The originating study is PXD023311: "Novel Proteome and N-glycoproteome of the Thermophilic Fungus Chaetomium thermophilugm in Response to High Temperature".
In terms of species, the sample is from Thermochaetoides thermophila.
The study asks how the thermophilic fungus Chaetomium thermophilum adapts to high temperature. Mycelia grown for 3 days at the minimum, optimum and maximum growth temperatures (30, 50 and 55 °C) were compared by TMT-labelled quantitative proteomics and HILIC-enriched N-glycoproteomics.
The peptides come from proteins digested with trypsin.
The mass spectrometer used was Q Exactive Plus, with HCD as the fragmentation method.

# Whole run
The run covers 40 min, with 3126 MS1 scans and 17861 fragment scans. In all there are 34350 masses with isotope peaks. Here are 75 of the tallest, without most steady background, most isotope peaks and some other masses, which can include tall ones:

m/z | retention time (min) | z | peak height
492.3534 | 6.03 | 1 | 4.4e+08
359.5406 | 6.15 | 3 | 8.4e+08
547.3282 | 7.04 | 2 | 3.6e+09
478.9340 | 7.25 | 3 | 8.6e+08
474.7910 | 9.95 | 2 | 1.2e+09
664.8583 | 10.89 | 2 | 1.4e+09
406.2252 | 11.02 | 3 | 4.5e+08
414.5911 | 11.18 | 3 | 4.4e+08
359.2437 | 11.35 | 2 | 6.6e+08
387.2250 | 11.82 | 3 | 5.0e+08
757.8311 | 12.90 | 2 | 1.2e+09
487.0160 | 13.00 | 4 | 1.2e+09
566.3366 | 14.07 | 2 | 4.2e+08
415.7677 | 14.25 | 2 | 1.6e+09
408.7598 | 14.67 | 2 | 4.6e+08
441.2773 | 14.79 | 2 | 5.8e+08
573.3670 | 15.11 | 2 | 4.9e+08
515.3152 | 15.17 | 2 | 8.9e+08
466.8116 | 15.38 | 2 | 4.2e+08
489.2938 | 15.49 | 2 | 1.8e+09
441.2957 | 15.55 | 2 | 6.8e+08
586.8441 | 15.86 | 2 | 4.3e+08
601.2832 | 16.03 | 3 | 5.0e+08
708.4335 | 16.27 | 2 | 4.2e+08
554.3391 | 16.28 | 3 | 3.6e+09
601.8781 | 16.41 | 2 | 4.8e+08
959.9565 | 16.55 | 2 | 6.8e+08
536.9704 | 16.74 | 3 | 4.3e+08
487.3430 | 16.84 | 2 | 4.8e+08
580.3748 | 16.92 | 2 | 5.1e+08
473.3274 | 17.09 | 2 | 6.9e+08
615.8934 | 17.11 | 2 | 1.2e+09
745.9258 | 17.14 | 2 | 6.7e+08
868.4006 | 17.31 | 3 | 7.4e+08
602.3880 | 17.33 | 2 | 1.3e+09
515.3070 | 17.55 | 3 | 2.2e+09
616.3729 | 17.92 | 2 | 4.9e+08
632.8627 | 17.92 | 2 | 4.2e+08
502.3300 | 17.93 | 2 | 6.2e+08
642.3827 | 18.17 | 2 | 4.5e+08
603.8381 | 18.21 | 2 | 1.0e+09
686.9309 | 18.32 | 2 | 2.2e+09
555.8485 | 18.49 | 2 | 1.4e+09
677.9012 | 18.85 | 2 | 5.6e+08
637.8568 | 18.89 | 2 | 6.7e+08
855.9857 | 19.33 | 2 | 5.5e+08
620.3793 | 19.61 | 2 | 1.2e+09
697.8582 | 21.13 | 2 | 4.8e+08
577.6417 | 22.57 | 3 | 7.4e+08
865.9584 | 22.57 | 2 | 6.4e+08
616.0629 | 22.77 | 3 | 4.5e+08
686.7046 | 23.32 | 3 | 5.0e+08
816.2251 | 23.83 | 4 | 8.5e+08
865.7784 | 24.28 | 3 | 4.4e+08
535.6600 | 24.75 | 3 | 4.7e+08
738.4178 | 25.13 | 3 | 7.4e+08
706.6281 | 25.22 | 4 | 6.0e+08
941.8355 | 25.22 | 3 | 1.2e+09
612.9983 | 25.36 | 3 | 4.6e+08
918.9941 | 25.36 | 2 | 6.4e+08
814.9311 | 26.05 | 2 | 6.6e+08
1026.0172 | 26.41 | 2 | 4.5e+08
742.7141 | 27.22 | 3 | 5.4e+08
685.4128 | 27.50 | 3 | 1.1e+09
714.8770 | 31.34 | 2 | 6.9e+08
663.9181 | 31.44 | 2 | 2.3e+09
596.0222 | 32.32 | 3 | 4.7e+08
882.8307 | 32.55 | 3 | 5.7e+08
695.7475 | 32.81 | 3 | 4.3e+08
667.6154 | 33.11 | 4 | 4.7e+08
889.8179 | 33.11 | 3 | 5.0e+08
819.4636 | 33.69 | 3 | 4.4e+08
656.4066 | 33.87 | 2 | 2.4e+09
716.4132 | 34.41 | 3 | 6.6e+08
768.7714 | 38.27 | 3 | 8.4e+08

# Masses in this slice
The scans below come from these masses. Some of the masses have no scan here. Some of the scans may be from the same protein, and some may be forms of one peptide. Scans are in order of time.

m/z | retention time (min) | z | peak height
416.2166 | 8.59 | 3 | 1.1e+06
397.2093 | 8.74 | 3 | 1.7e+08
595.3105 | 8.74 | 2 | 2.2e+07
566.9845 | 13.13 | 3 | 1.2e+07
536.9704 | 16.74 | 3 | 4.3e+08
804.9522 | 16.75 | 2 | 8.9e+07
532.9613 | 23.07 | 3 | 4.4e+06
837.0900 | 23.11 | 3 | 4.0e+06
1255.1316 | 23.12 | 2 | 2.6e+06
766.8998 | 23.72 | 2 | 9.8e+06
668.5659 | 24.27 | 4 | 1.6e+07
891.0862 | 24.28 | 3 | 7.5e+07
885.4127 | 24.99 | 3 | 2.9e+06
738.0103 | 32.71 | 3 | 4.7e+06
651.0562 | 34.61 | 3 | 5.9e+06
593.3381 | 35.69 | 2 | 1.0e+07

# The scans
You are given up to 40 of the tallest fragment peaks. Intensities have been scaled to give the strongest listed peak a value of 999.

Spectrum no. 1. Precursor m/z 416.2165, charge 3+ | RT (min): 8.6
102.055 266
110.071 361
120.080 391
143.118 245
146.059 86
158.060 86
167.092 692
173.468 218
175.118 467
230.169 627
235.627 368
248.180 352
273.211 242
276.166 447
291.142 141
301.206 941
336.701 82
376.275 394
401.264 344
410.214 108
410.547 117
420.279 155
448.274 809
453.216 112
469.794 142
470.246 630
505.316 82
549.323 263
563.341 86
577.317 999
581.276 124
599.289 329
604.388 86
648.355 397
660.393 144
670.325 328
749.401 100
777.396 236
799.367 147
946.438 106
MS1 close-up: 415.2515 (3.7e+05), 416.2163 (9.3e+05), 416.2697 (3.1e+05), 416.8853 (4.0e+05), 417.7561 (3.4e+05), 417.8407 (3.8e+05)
Peaks accounted for: 577.32 b3; 301.21 b1; 448.27 b2; 470.25 y3; 230.17 intact tag; 175.12 y1; 276.17 y2; 648.36 b4; 120.08 F immonium; 235.63 y3^2+; 110.07 H immonium; 599.29 y4; 670.33 y5; 102.06 E immonium; 549.32 a3; 273.21 a1; 777.40 b5; 420.28 a2; 799.37 y6; 291.14 y4-H2O^2+; 581.28 y4-H2O; 410.55 p-H2O^3+ iso1; 453.22 y3-NH3; 410.21 p-H2O^3+; 946.44 y7; 749.40 a5
Proposed sequence: [TMT6plex]-AFEAEH[Carbamidomethyl]TR
P(correct): 90%
Source protein: V-type proton ATPase subunit G (CTHT_0045530, G0S9E2, Chaetomium thermophilum)

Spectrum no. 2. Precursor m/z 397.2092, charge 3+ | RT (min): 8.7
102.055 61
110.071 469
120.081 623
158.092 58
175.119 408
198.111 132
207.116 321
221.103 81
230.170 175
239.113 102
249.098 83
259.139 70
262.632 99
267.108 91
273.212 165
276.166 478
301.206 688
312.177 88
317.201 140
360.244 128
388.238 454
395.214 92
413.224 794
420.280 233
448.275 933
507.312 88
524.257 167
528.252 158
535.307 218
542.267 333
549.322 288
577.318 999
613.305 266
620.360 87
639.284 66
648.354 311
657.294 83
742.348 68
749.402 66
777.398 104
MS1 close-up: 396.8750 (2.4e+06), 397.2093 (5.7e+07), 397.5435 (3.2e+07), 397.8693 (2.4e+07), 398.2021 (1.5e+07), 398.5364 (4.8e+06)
Compared with scan 1, the neutral mass is about 57.02 Da lighter. Shared peaks include that scan's b1, b2, b3, b4, b5, y1 and y2. Moved by the same mass, divided by the ion's charge: scan 1's y3 to 413.22, y3^2+ to 207.12, y4 to 542.27, y5 to 613.31, y6 to 742.35.
Peaks accounted for: 577.32 b3; 448.28 b2; 413.22 y3; 301.21 b1; 120.08 F immonium; 276.17 y2; 110.07 H immonium; 175.12 y1; 542.27 y4; 207.12 y3^2+; 648.35 b4; 549.32 a3; 613.31 y5; 420.28 a2; 230.17 intact tag; 524.26 y4-H2O; 273.21 a1; 198.11 y3-H2O^2+; 777.40 b5; 239.11 int HT; 262.63 y4-H2O^2+; 395.21 y3-H2O; 267.11 int EH; 620.36 a4; 249.10 int EH-H2O; 221.10 int HT-H2O; 259.14 y2-NH3; 742.35 y6; 749.40 a5; 102.06 E immonium; 158.09 y1-NH3
Proposed sequence: [TMT6plex]-AFEAEHTR
P(correct): 99%
Source protein: V-type proton ATPase subunit G (CTHT_0045530, G0S9E2, Chaetomium thermophilum)

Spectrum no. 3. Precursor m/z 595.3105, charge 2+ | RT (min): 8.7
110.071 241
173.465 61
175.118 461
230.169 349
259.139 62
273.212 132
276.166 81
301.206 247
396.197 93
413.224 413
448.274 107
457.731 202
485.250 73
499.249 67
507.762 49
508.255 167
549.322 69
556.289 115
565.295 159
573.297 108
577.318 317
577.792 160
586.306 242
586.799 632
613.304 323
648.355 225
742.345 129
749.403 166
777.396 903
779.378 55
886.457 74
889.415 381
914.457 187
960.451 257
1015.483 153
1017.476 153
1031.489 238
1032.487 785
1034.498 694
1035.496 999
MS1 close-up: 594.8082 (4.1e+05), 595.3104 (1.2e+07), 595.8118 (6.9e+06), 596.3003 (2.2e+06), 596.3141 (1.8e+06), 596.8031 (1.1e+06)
The same neutral mass as scan 2, in a different charge state and at about the same time. Shared peaks include that scan's b3, b4, b5, y1, y2, y3, y5 and y6.
Peaks accounted for: 777.40 b5; 586.80 p-NH3^2+; 175.12 y1; 413.22 y3; 889.42 y7; 230.17 intact tag; 613.30 y5; 577.32 b3; 301.21 b1; 586.31 p-H2O^2+; 110.07 H immonium; 648.36 b4; 457.73 b6^2+; 914.46 b6; 508.26 b7^2+; 749.40 a5; 273.21 a1; 742.35 y6; 448.27 b2; 396.20 y3-NH3; 276.17 y2; 886.46 a6; 549.32 a3; 499.25 b7-H2O^2+; 259.14 y2-NH3
Proposed sequence: [TMT6plex]-AFEAEHTR
P(correct): 99%
Source protein: V-type proton ATPase subunit G (CTHT_0045530, G0S9E2, Chaetomium thermophilum)

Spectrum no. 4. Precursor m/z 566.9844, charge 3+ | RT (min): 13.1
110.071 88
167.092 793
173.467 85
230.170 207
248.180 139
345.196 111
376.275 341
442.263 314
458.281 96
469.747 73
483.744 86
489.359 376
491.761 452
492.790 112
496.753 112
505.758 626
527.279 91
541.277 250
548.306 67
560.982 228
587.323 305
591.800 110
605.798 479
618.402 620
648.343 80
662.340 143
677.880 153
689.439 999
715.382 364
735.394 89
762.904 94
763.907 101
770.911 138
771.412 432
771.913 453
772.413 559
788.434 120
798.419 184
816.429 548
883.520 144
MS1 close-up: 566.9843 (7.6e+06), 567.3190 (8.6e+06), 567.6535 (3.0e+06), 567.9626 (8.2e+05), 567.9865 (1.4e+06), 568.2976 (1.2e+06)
Peaks accounted for: 689.44 y4; 505.76 b6^2+; 618.40 y3; 816.43 b5; 605.80 b8^2+; 489.36 y2; 715.38 b4; 376.28 y1; 442.26 y5^2+; 587.32 b3; 541.28 b7^2+; 560.98 p-H2O^3+; 230.17 intact tag; 798.42 b5-H2O; 677.88 y9^2+; 883.52 y5; 662.34 b9^2+; 788.43 a5; 492.79 y6^2+; 496.75 b6-H2O^2+; 345.20 b1; 458.28 b2; 110.07 H immonium; 548.31 y7-NH3^2+
Proposed sequence: [TMT6plex]-DLEQTH[Carbamidomethyl]AEIK[TMT6plex]
P(correct): 90%
Source protein: Putative GTP binding protein (CTHT_0061230, G0SF92, Chaetomium thermophilum)

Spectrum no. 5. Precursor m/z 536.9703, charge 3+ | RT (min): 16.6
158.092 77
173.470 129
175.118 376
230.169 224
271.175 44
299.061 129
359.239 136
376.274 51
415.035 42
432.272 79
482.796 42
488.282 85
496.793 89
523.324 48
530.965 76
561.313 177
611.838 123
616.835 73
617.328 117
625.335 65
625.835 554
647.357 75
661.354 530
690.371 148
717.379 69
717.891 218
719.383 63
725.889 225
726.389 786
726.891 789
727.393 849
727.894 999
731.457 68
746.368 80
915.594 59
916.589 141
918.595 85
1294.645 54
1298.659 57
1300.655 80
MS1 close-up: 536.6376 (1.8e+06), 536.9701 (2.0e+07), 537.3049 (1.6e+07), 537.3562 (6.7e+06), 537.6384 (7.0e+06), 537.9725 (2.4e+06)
Peaks accounted for: 625.84 b6^2+; 661.35 b7^2+; 175.12 y1; 230.17 intact tag; 717.89 b8^2+; 561.31 b5^2+; 359.24 y3; 617.33 y5; 496.79 b4^2+; 488.28 y4; 746.37 y6; 432.27 b3^2+; 158.09 y1-NH3; 530.97 p-H2O^3+; 616.84 y8^2+; 271.18 y2-NH3
Proposed sequence: [TMT6plex]-FK[TMT6plex]EEEEALR
P(correct): 99%
Source protein: Putative GTP binding protein (CTHT_0061230, G0SF92, Chaetomium thermophilum)

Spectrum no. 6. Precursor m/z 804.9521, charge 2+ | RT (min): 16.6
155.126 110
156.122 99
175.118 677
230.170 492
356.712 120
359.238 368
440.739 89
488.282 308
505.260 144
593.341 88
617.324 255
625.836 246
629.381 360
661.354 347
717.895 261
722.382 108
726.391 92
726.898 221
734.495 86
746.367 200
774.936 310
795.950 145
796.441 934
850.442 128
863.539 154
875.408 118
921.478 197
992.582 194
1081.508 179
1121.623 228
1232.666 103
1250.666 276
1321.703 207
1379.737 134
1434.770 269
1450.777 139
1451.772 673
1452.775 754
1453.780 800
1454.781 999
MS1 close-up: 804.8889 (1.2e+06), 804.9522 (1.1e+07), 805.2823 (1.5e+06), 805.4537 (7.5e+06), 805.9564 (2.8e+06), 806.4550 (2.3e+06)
Same neutral mass as scan 5, in a different charge state and at about the same time. The peaks in common include scan 5's b6^2+, b7^2+, b8^2+, y1, y3, y4, y5 and y6.
Peaks accounted for: 796.44 p-NH3^2+; 175.12 y1; 230.17 intact tag; 359.24 y3; 661.35 b7^2+; 488.28 y4; 1250.67 b6; 717.90 b8^2+; 617.32 y5; 625.84 b6^2+; 1121.62 b5; 1321.70 b7; 746.37 y6; 992.58 b4; 863.54 b3; 795.95 p-H2O^2+; 875.41 y7; 1232.67 y8; 734.50 b2
Proposed sequence: [TMT6plex]-FK[TMT6plex]EEEEALR
P(correct): 99%
Source protein: Putative GTP binding protein (CTHT_0061230, G0SF92, Chaetomium thermophilum)

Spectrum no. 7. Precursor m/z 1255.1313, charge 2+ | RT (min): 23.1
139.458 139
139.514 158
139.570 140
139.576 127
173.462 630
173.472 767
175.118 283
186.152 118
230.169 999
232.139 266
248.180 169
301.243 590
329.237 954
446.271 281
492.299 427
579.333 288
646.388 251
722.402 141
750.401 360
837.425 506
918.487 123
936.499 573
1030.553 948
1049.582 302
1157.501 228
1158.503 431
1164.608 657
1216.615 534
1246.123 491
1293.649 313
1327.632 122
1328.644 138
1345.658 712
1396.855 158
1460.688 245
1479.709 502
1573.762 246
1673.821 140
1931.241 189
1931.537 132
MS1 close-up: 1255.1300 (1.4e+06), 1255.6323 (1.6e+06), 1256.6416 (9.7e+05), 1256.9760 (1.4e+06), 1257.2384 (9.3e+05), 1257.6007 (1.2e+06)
Peaks accounted for: 230.17 intact tag; 329.24 b1; 1030.55 y10; 1345.66 y13; 1164.61 b9; 301.24 a1; 936.50 b7; 1216.62 y12; 837.43 b6; 1479.71 b12; 1246.12 p-H2O^2+; 492.30 b2; 750.40 b5; 1293.65 b10; 1049.58 b8; 579.33 b3; 175.12 y1; 446.27 y4; 232.14 y2; 646.39 y6; 1573.76 y15; 1460.69 y14; 722.40 a5; 1328.64 y13-NH3; 918.49 b7-H2O; 1327.63 y13-H2O
Proposed sequence: [TMT6plex]-VYSGNSVLDEGEPTGETVTIGR
P(correct): 99%
Source protein: Fumarylacetoacetase-like C-terminal domain-containing protein (CTHT_0034080, G0S640, Chaetomium thermophilum)

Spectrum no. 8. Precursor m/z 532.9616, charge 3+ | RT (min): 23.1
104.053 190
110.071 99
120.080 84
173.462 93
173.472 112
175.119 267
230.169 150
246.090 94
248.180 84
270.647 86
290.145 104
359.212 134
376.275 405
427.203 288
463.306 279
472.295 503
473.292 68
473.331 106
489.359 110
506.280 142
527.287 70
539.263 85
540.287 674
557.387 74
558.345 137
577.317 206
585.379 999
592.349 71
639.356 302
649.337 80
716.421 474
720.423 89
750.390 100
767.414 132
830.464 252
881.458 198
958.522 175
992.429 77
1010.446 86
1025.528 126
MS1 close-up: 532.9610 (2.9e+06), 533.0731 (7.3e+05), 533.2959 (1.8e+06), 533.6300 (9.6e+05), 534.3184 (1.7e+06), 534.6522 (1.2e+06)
Peaks accounted for: 585.38 b3; 540.29 y4; 472.30 b2; 716.42 b4; 639.36 y5; 427.20 y3; 175.12 y1; 830.46 b5; 881.46 y7; 104.05 M immonium; 958.52 b6; 230.17 intact tag; 359.21 b1; 767.41 y6; 290.15 y2; 750.39 y6-NH3; 110.07 H immonium; 246.09 int MN; 270.65 y4^2+; 557.39 a3; 527.29 p-NH3^3+
Proposed sequence: [TMT6plex]-ELIMNQVLHDR
P(correct): 99%
Source protein: Mitochondrial escape protein 2 (CTHT_0007450, G0RYP8, Chaetomium thermophilum)

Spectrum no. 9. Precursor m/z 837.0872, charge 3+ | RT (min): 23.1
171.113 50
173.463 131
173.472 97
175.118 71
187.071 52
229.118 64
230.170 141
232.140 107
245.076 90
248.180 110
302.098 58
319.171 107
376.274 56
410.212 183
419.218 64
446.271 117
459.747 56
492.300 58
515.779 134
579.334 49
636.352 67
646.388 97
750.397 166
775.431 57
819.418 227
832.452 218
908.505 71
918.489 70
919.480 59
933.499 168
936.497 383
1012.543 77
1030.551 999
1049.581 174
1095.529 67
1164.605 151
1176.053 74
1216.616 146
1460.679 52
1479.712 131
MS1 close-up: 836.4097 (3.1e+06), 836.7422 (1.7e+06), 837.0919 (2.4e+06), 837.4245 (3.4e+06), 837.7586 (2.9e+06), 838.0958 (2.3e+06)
The same neutral mass as scan 7, in a different charge state and at about the same time. The peaks in common include scan 7's b12, y1, y2, y4, y6, y10, y12 and y14.
Peaks accounted for: 1030.55 y10; 936.50 b7; 819.42 b6-H2O; 832.45 y8; 1049.58 b8; 933.50 y9; 750.40 b5; 1164.61 b9; 1216.62 y12; 230.17 intact tag; 515.78 y10^2+; 1479.71 b12; 446.27 y4; 232.14 y2; 646.39 y6; 245.08 int DE; 1012.54 y10-H2O; 908.51 a7; 175.12 y1; 918.49 b7-H2O; 636.35 b4; 229.12 int LD; 492.30 b2; 302.10 int DEG; 775.43 y7; 1460.68 y14; 187.07 int EG; 171.11 int IG; 579.33 b3
Proposed sequence: [TMT6plex]-VYSGNSVLDEGEPTGETVTIGR
P(correct): 99%
Source protein: Fumarylacetoacetase-like C-terminal domain-containing protein (CTHT_0034080, G0S640, Chaetomium thermophilum)

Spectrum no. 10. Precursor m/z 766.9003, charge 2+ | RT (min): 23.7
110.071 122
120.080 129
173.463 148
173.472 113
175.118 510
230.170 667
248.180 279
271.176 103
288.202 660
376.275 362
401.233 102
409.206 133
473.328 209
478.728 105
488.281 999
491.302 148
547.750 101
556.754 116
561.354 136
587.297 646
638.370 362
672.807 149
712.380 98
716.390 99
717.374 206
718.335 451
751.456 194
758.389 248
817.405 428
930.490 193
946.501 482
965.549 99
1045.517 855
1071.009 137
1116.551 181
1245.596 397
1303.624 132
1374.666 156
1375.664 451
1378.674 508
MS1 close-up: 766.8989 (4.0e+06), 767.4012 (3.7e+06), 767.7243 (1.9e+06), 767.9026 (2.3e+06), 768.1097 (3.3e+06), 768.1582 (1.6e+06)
Peaks accounted for: 488.28 y4; 1045.52 b8; 230.17 intact tag; 288.20 y2; 587.30 b4; 175.12 y1; 946.50 y8; 718.34 b5; 817.41 b6; 1245.60 b10; 758.39 p-NH3^2+; 930.49 b7; 1116.55 b9; 271.18 y2-NH3; 401.23 b2; 716.39 y6
Proposed sequence: [TMT6plex]-GNADMVLDAELR
P(correct): 99%
Source protein: 2-dehydropantoate 2-reductase (CTHT_0043150, G0SAQ8, Chaetomium thermophilum)

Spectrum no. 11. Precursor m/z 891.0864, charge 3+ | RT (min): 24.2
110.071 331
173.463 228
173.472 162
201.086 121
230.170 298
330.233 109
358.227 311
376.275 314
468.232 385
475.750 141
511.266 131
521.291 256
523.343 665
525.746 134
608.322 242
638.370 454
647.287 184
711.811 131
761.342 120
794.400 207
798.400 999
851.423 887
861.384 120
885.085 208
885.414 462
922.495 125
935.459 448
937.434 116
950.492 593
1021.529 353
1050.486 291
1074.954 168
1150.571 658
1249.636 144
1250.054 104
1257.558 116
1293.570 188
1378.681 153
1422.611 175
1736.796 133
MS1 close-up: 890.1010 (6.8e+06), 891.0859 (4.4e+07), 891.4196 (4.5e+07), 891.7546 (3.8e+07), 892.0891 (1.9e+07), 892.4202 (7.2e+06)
Peaks accounted for: 798.40 y4; 851.42 b5; 523.34 y2; 1150.57 b8; 950.49 b6; 885.41 p-NH3^3+; 638.37 y3; 935.46 y5; 468.23 y5^2+; 1021.53 b7; 110.07 H immonium; 376.28 y1; 358.23 b1; 230.17 intact tag; 1050.49 y6; 521.29 b2; 608.32 b3; 885.09 p-H2O^3+; 794.40 b4; 1293.57 y8; 647.29 y8^2+; 1422.61 y9; 1074.95 b16^2+; 1378.68 b10; 1249.64 b9; 525.75 y6^2+; 1736.80 b13; 711.81 y9^2+; 922.50 a6; 201.09 int AE; 761.34 y10^2+; 861.38 y12^2+; 937.43 b14^2+; 330.23 a1
Proposed sequence: [TMT6plex]-QYSWGVAEVENEDHC[Carbamidomethyl]DFK[TMT6plex]
P(correct): 99%
Source protein: Putative GTP binding protein (CTHT_0061230, G0SF92, Chaetomium thermophilum)

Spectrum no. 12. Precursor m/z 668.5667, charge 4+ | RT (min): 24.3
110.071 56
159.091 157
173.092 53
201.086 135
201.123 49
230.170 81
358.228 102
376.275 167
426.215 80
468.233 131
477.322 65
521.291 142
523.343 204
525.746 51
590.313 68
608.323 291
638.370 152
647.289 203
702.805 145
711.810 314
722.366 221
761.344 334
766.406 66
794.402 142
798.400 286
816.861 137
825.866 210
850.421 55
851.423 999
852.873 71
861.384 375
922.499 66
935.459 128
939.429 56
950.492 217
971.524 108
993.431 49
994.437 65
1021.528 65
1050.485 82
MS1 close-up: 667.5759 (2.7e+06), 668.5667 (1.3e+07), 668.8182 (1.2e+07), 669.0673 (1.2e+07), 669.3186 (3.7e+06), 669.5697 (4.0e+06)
Same neutral mass as scan 11, at another charge and at about the same time. Recurring here: scan 11's y5, y5^2+, y6, y6^2+, y8^2+, y9^2+, y10^2+ and y12^2+.
Peaks accounted for: 851.42 b5; 861.38 y12^2+; 761.34 y10^2+; 711.81 y9^2+; 608.32 b3; 798.40 y4; 950.49 b6; 825.87 y11^2+; 523.34 y2; 647.29 y8^2+; 376.28 y1; 159.09 W immonium; 638.37 y3; 702.81 y9-H2O^2+; 521.29 b2; 794.40 b4; 816.86 y11-H2O^2+; 201.09 int AE; 468.23 y5^2+; 935.46 y5; 358.23 b1; 1050.49 y6; 230.17 intact tag; 852.87 y12-NH3^2+; 590.31 b3-H2O; 766.41 a4; 922.50 a6; 1021.53 b7; 110.07 H immonium; 939.43 y14^2+; 173.09 int AE-CO; 525.75 y6^2+
Proposed sequence: [TMT6plex]-QYSWGVAEVENEDHC[Carbamidomethyl]DFK[TMT6plex]
P(correct): 99%
Source protein: Putative GTP binding protein (CTHT_0061230, G0SF92, Chaetomium thermophilum)

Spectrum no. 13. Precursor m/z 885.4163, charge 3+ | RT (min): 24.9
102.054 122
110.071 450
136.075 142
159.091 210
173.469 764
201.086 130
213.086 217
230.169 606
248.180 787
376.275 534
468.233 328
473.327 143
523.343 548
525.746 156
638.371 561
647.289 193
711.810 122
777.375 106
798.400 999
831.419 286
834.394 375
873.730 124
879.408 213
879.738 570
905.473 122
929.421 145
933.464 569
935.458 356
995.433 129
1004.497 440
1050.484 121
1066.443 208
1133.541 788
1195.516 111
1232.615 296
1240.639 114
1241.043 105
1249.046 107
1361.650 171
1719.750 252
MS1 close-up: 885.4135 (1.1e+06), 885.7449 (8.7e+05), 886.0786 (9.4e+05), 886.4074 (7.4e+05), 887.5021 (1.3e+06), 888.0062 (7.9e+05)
Peaks accounted for: 798.40 y4; 1133.54 b8; 230.17 intact tag; 879.74 p-NH3^3+; 933.46 b6; 638.37 y3; 523.34 y2; 376.28 y1; 110.07 H immonium; 1004.50 b7; 834.39 b5; 935.46 y5; 468.23 y5^2+; 1232.62 b9; 879.41 p-H2O^3+; 159.09 W immonium; 1066.44 b16^2+; 647.29 y8^2+; 1361.65 b10; 525.75 y6^2+; 136.08 Y immonium; 201.09 int AE; 905.47 a6; 711.81 y9^2+; 102.05 E immonium; 1050.48 y6; 777.38 b4
Proposed sequence: [TMT6plex]-Q[Ammonia-loss]YSWGVAEVENEDHC[Carbamidomethyl]DFK[TMT6plex]
P(correct): 35%
Other contenders: none of these (65%)
Source protein: Putative GTP binding protein (CTHT_0061230, G0SF92, Chaetomium thermophilum), if the peptide is right

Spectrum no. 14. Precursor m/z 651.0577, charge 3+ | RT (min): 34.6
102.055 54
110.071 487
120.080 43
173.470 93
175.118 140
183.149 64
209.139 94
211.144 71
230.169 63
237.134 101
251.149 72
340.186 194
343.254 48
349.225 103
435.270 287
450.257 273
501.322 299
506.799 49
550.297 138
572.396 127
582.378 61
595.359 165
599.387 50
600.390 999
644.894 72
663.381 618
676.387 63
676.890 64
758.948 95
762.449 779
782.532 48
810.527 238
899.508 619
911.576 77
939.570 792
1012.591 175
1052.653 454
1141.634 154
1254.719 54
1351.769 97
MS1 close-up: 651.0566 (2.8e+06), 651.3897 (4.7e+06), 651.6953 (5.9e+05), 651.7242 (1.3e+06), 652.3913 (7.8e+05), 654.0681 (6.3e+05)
Peaks accounted for: 600.39 b4; 939.57 b7; 762.45 y6; 899.51 y7; 663.38 y5; 110.07 H immonium; 1052.65 b8; 501.32 b3; 435.27 y3; 450.26 y7^2+; 810.53 b6; 340.19 int PLE; 1012.59 y8; 595.36 b9^2+; 1141.63 y9; 175.12 y1; 550.30 y4; 572.40 a4; 237.13 int HV; 1351.77 y11; 758.95 b12^2+; 209.14 int HV-CO; 911.58 a7; 251.15 int IH; 644.89 b10^2+; 211.14 int PL; 183.15 int PL-CO; 676.89 y11^2+ iso1; 676.39 y11^2+; 230.17 intact tag; 582.38 b4-H2O; 102.06 E immonium; 1254.72 y10; 506.80 y8^2+; 343.25 b1; 782.53 a6; 120.08 F immonium
Proposed sequence: [TMT6plex]-LGTVPLEIHVLDFLR
P(correct): 99%
Source protein: non-specific serine/threonine protein kinase (CTHT_0025530, G0S601, Chaetomium thermophilum)

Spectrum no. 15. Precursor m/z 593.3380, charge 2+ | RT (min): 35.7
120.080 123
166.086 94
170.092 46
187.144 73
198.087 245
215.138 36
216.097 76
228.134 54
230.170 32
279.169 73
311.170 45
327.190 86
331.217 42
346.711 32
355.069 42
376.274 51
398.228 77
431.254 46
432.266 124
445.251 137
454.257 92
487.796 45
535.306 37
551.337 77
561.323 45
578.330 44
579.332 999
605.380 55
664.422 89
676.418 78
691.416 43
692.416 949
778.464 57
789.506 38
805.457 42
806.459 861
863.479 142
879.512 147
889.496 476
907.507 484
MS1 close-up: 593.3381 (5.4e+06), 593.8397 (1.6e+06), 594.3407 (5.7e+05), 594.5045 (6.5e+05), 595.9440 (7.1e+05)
Peaks accounted for: 579.33 b3; 692.42 b4; 806.46 b5; 907.51 b6; 889.50 b6-H2O; 198.09 int NT-H2O; 879.51 a6; 432.27 b2; 120.08 F immonium; 166.09 y1; 664.42 a4; 551.34 a3; 216.10 int NT; 279.17 y2; 187.14 int TL-CO; 778.46 a5; 228.13 int IN; 561.32 b3-H2O; 331.22 b1; 215.14 int TL; 230.17 intact tag
Proposed sequence: [TMT6plex]-TTFINTLF
P(correct): 99%
Source protein: Putative GTP binding protein (CTHT_0061230, G0SF92, Chaetomium thermophilum)

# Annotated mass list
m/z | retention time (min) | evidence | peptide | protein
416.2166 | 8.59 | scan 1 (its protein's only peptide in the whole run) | [TMT6plex]-AFEAEH[Carbamidomethyl]TR | V-type proton ATPase subunit G (G0S9E2) (rests on one peptide)
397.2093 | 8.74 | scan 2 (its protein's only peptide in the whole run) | [TMT6plex]-AFEAEHTR | V-type proton ATPase subunit G (G0S9E2) (rests on one peptide)
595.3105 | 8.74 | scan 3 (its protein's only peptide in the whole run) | [TMT6plex]-AFEAEHTR | V-type proton ATPase subunit G (G0S9E2) (rests on one peptide)
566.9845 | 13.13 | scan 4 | [TMT6plex]-DLEQTH[Carbamidomethyl]AEIK[TMT6plex] | Putative GTP binding protein (G0SF92)
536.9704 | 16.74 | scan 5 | [TMT6plex]-FK[TMT6plex]EEEEALR | Putative GTP binding protein (G0SF92)
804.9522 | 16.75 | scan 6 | [TMT6plex]-FK[TMT6plex]EEEEALR | Putative GTP binding protein (G0SF92)
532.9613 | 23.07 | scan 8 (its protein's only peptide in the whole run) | [TMT6plex]-ELIMNQVLHDR | Mitochondrial escape protein 2 (G0RYP8) (rests on one peptide)
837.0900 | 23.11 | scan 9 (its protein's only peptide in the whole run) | [TMT6plex]-VYSGNSVLDEGEPTGETVTIGR | Fumarylacetoacetase-like C-terminal domain-containing protein (G0S640) (rests on one peptide)
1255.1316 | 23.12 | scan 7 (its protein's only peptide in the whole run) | [TMT6plex]-VYSGNSVLDEGEPTGETVTIGR | Fumarylacetoacetase-like C-terminal domain-containing protein (G0S640) (rests on one peptide)
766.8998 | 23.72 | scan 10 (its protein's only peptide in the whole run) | [TMT6plex]-GNADMVLDAELR | 2-dehydropantoate 2-reductase (G0SAQ8) (rests on one peptide)
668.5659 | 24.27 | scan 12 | [TMT6plex]-QYSWGVAEVENEDHC[Carbamidomethyl]DFK[TMT6plex] | Putative GTP binding protein (G0SF92)
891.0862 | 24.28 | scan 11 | [TMT6plex]-QYSWGVAEVENEDHC[Carbamidomethyl]DFK[TMT6plex] | Putative GTP binding protein (G0SF92)
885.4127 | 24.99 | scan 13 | [TMT6plex]-Q[Ammonia-loss]YSWGVAEVENEDHC[Carbamidomethyl]DFK[TMT6plex] (only a guess) | Putative GTP binding protein (G0SF92), if the peptide is right
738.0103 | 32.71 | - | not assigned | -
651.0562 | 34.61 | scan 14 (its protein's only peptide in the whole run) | [TMT6plex]-LGTVPLEIHVLDFLR | non-specific serine/threonine protein kinase (G0S601) (rests on one peptide)
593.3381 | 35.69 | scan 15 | [TMT6plex]-TTFINTLF | Putative GTP binding protein (G0SF92)

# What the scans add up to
- Scans 4, 5, 6, 11, 12 and 15: 4 peptides of Putative GTP binding protein (CTHT_0061230, G0SF92, Chaetomium thermophilum). These scans cover residues 45-52, 251-268, 317-325 and 356-365 of its 385 residues. Scan 13 may belong here too.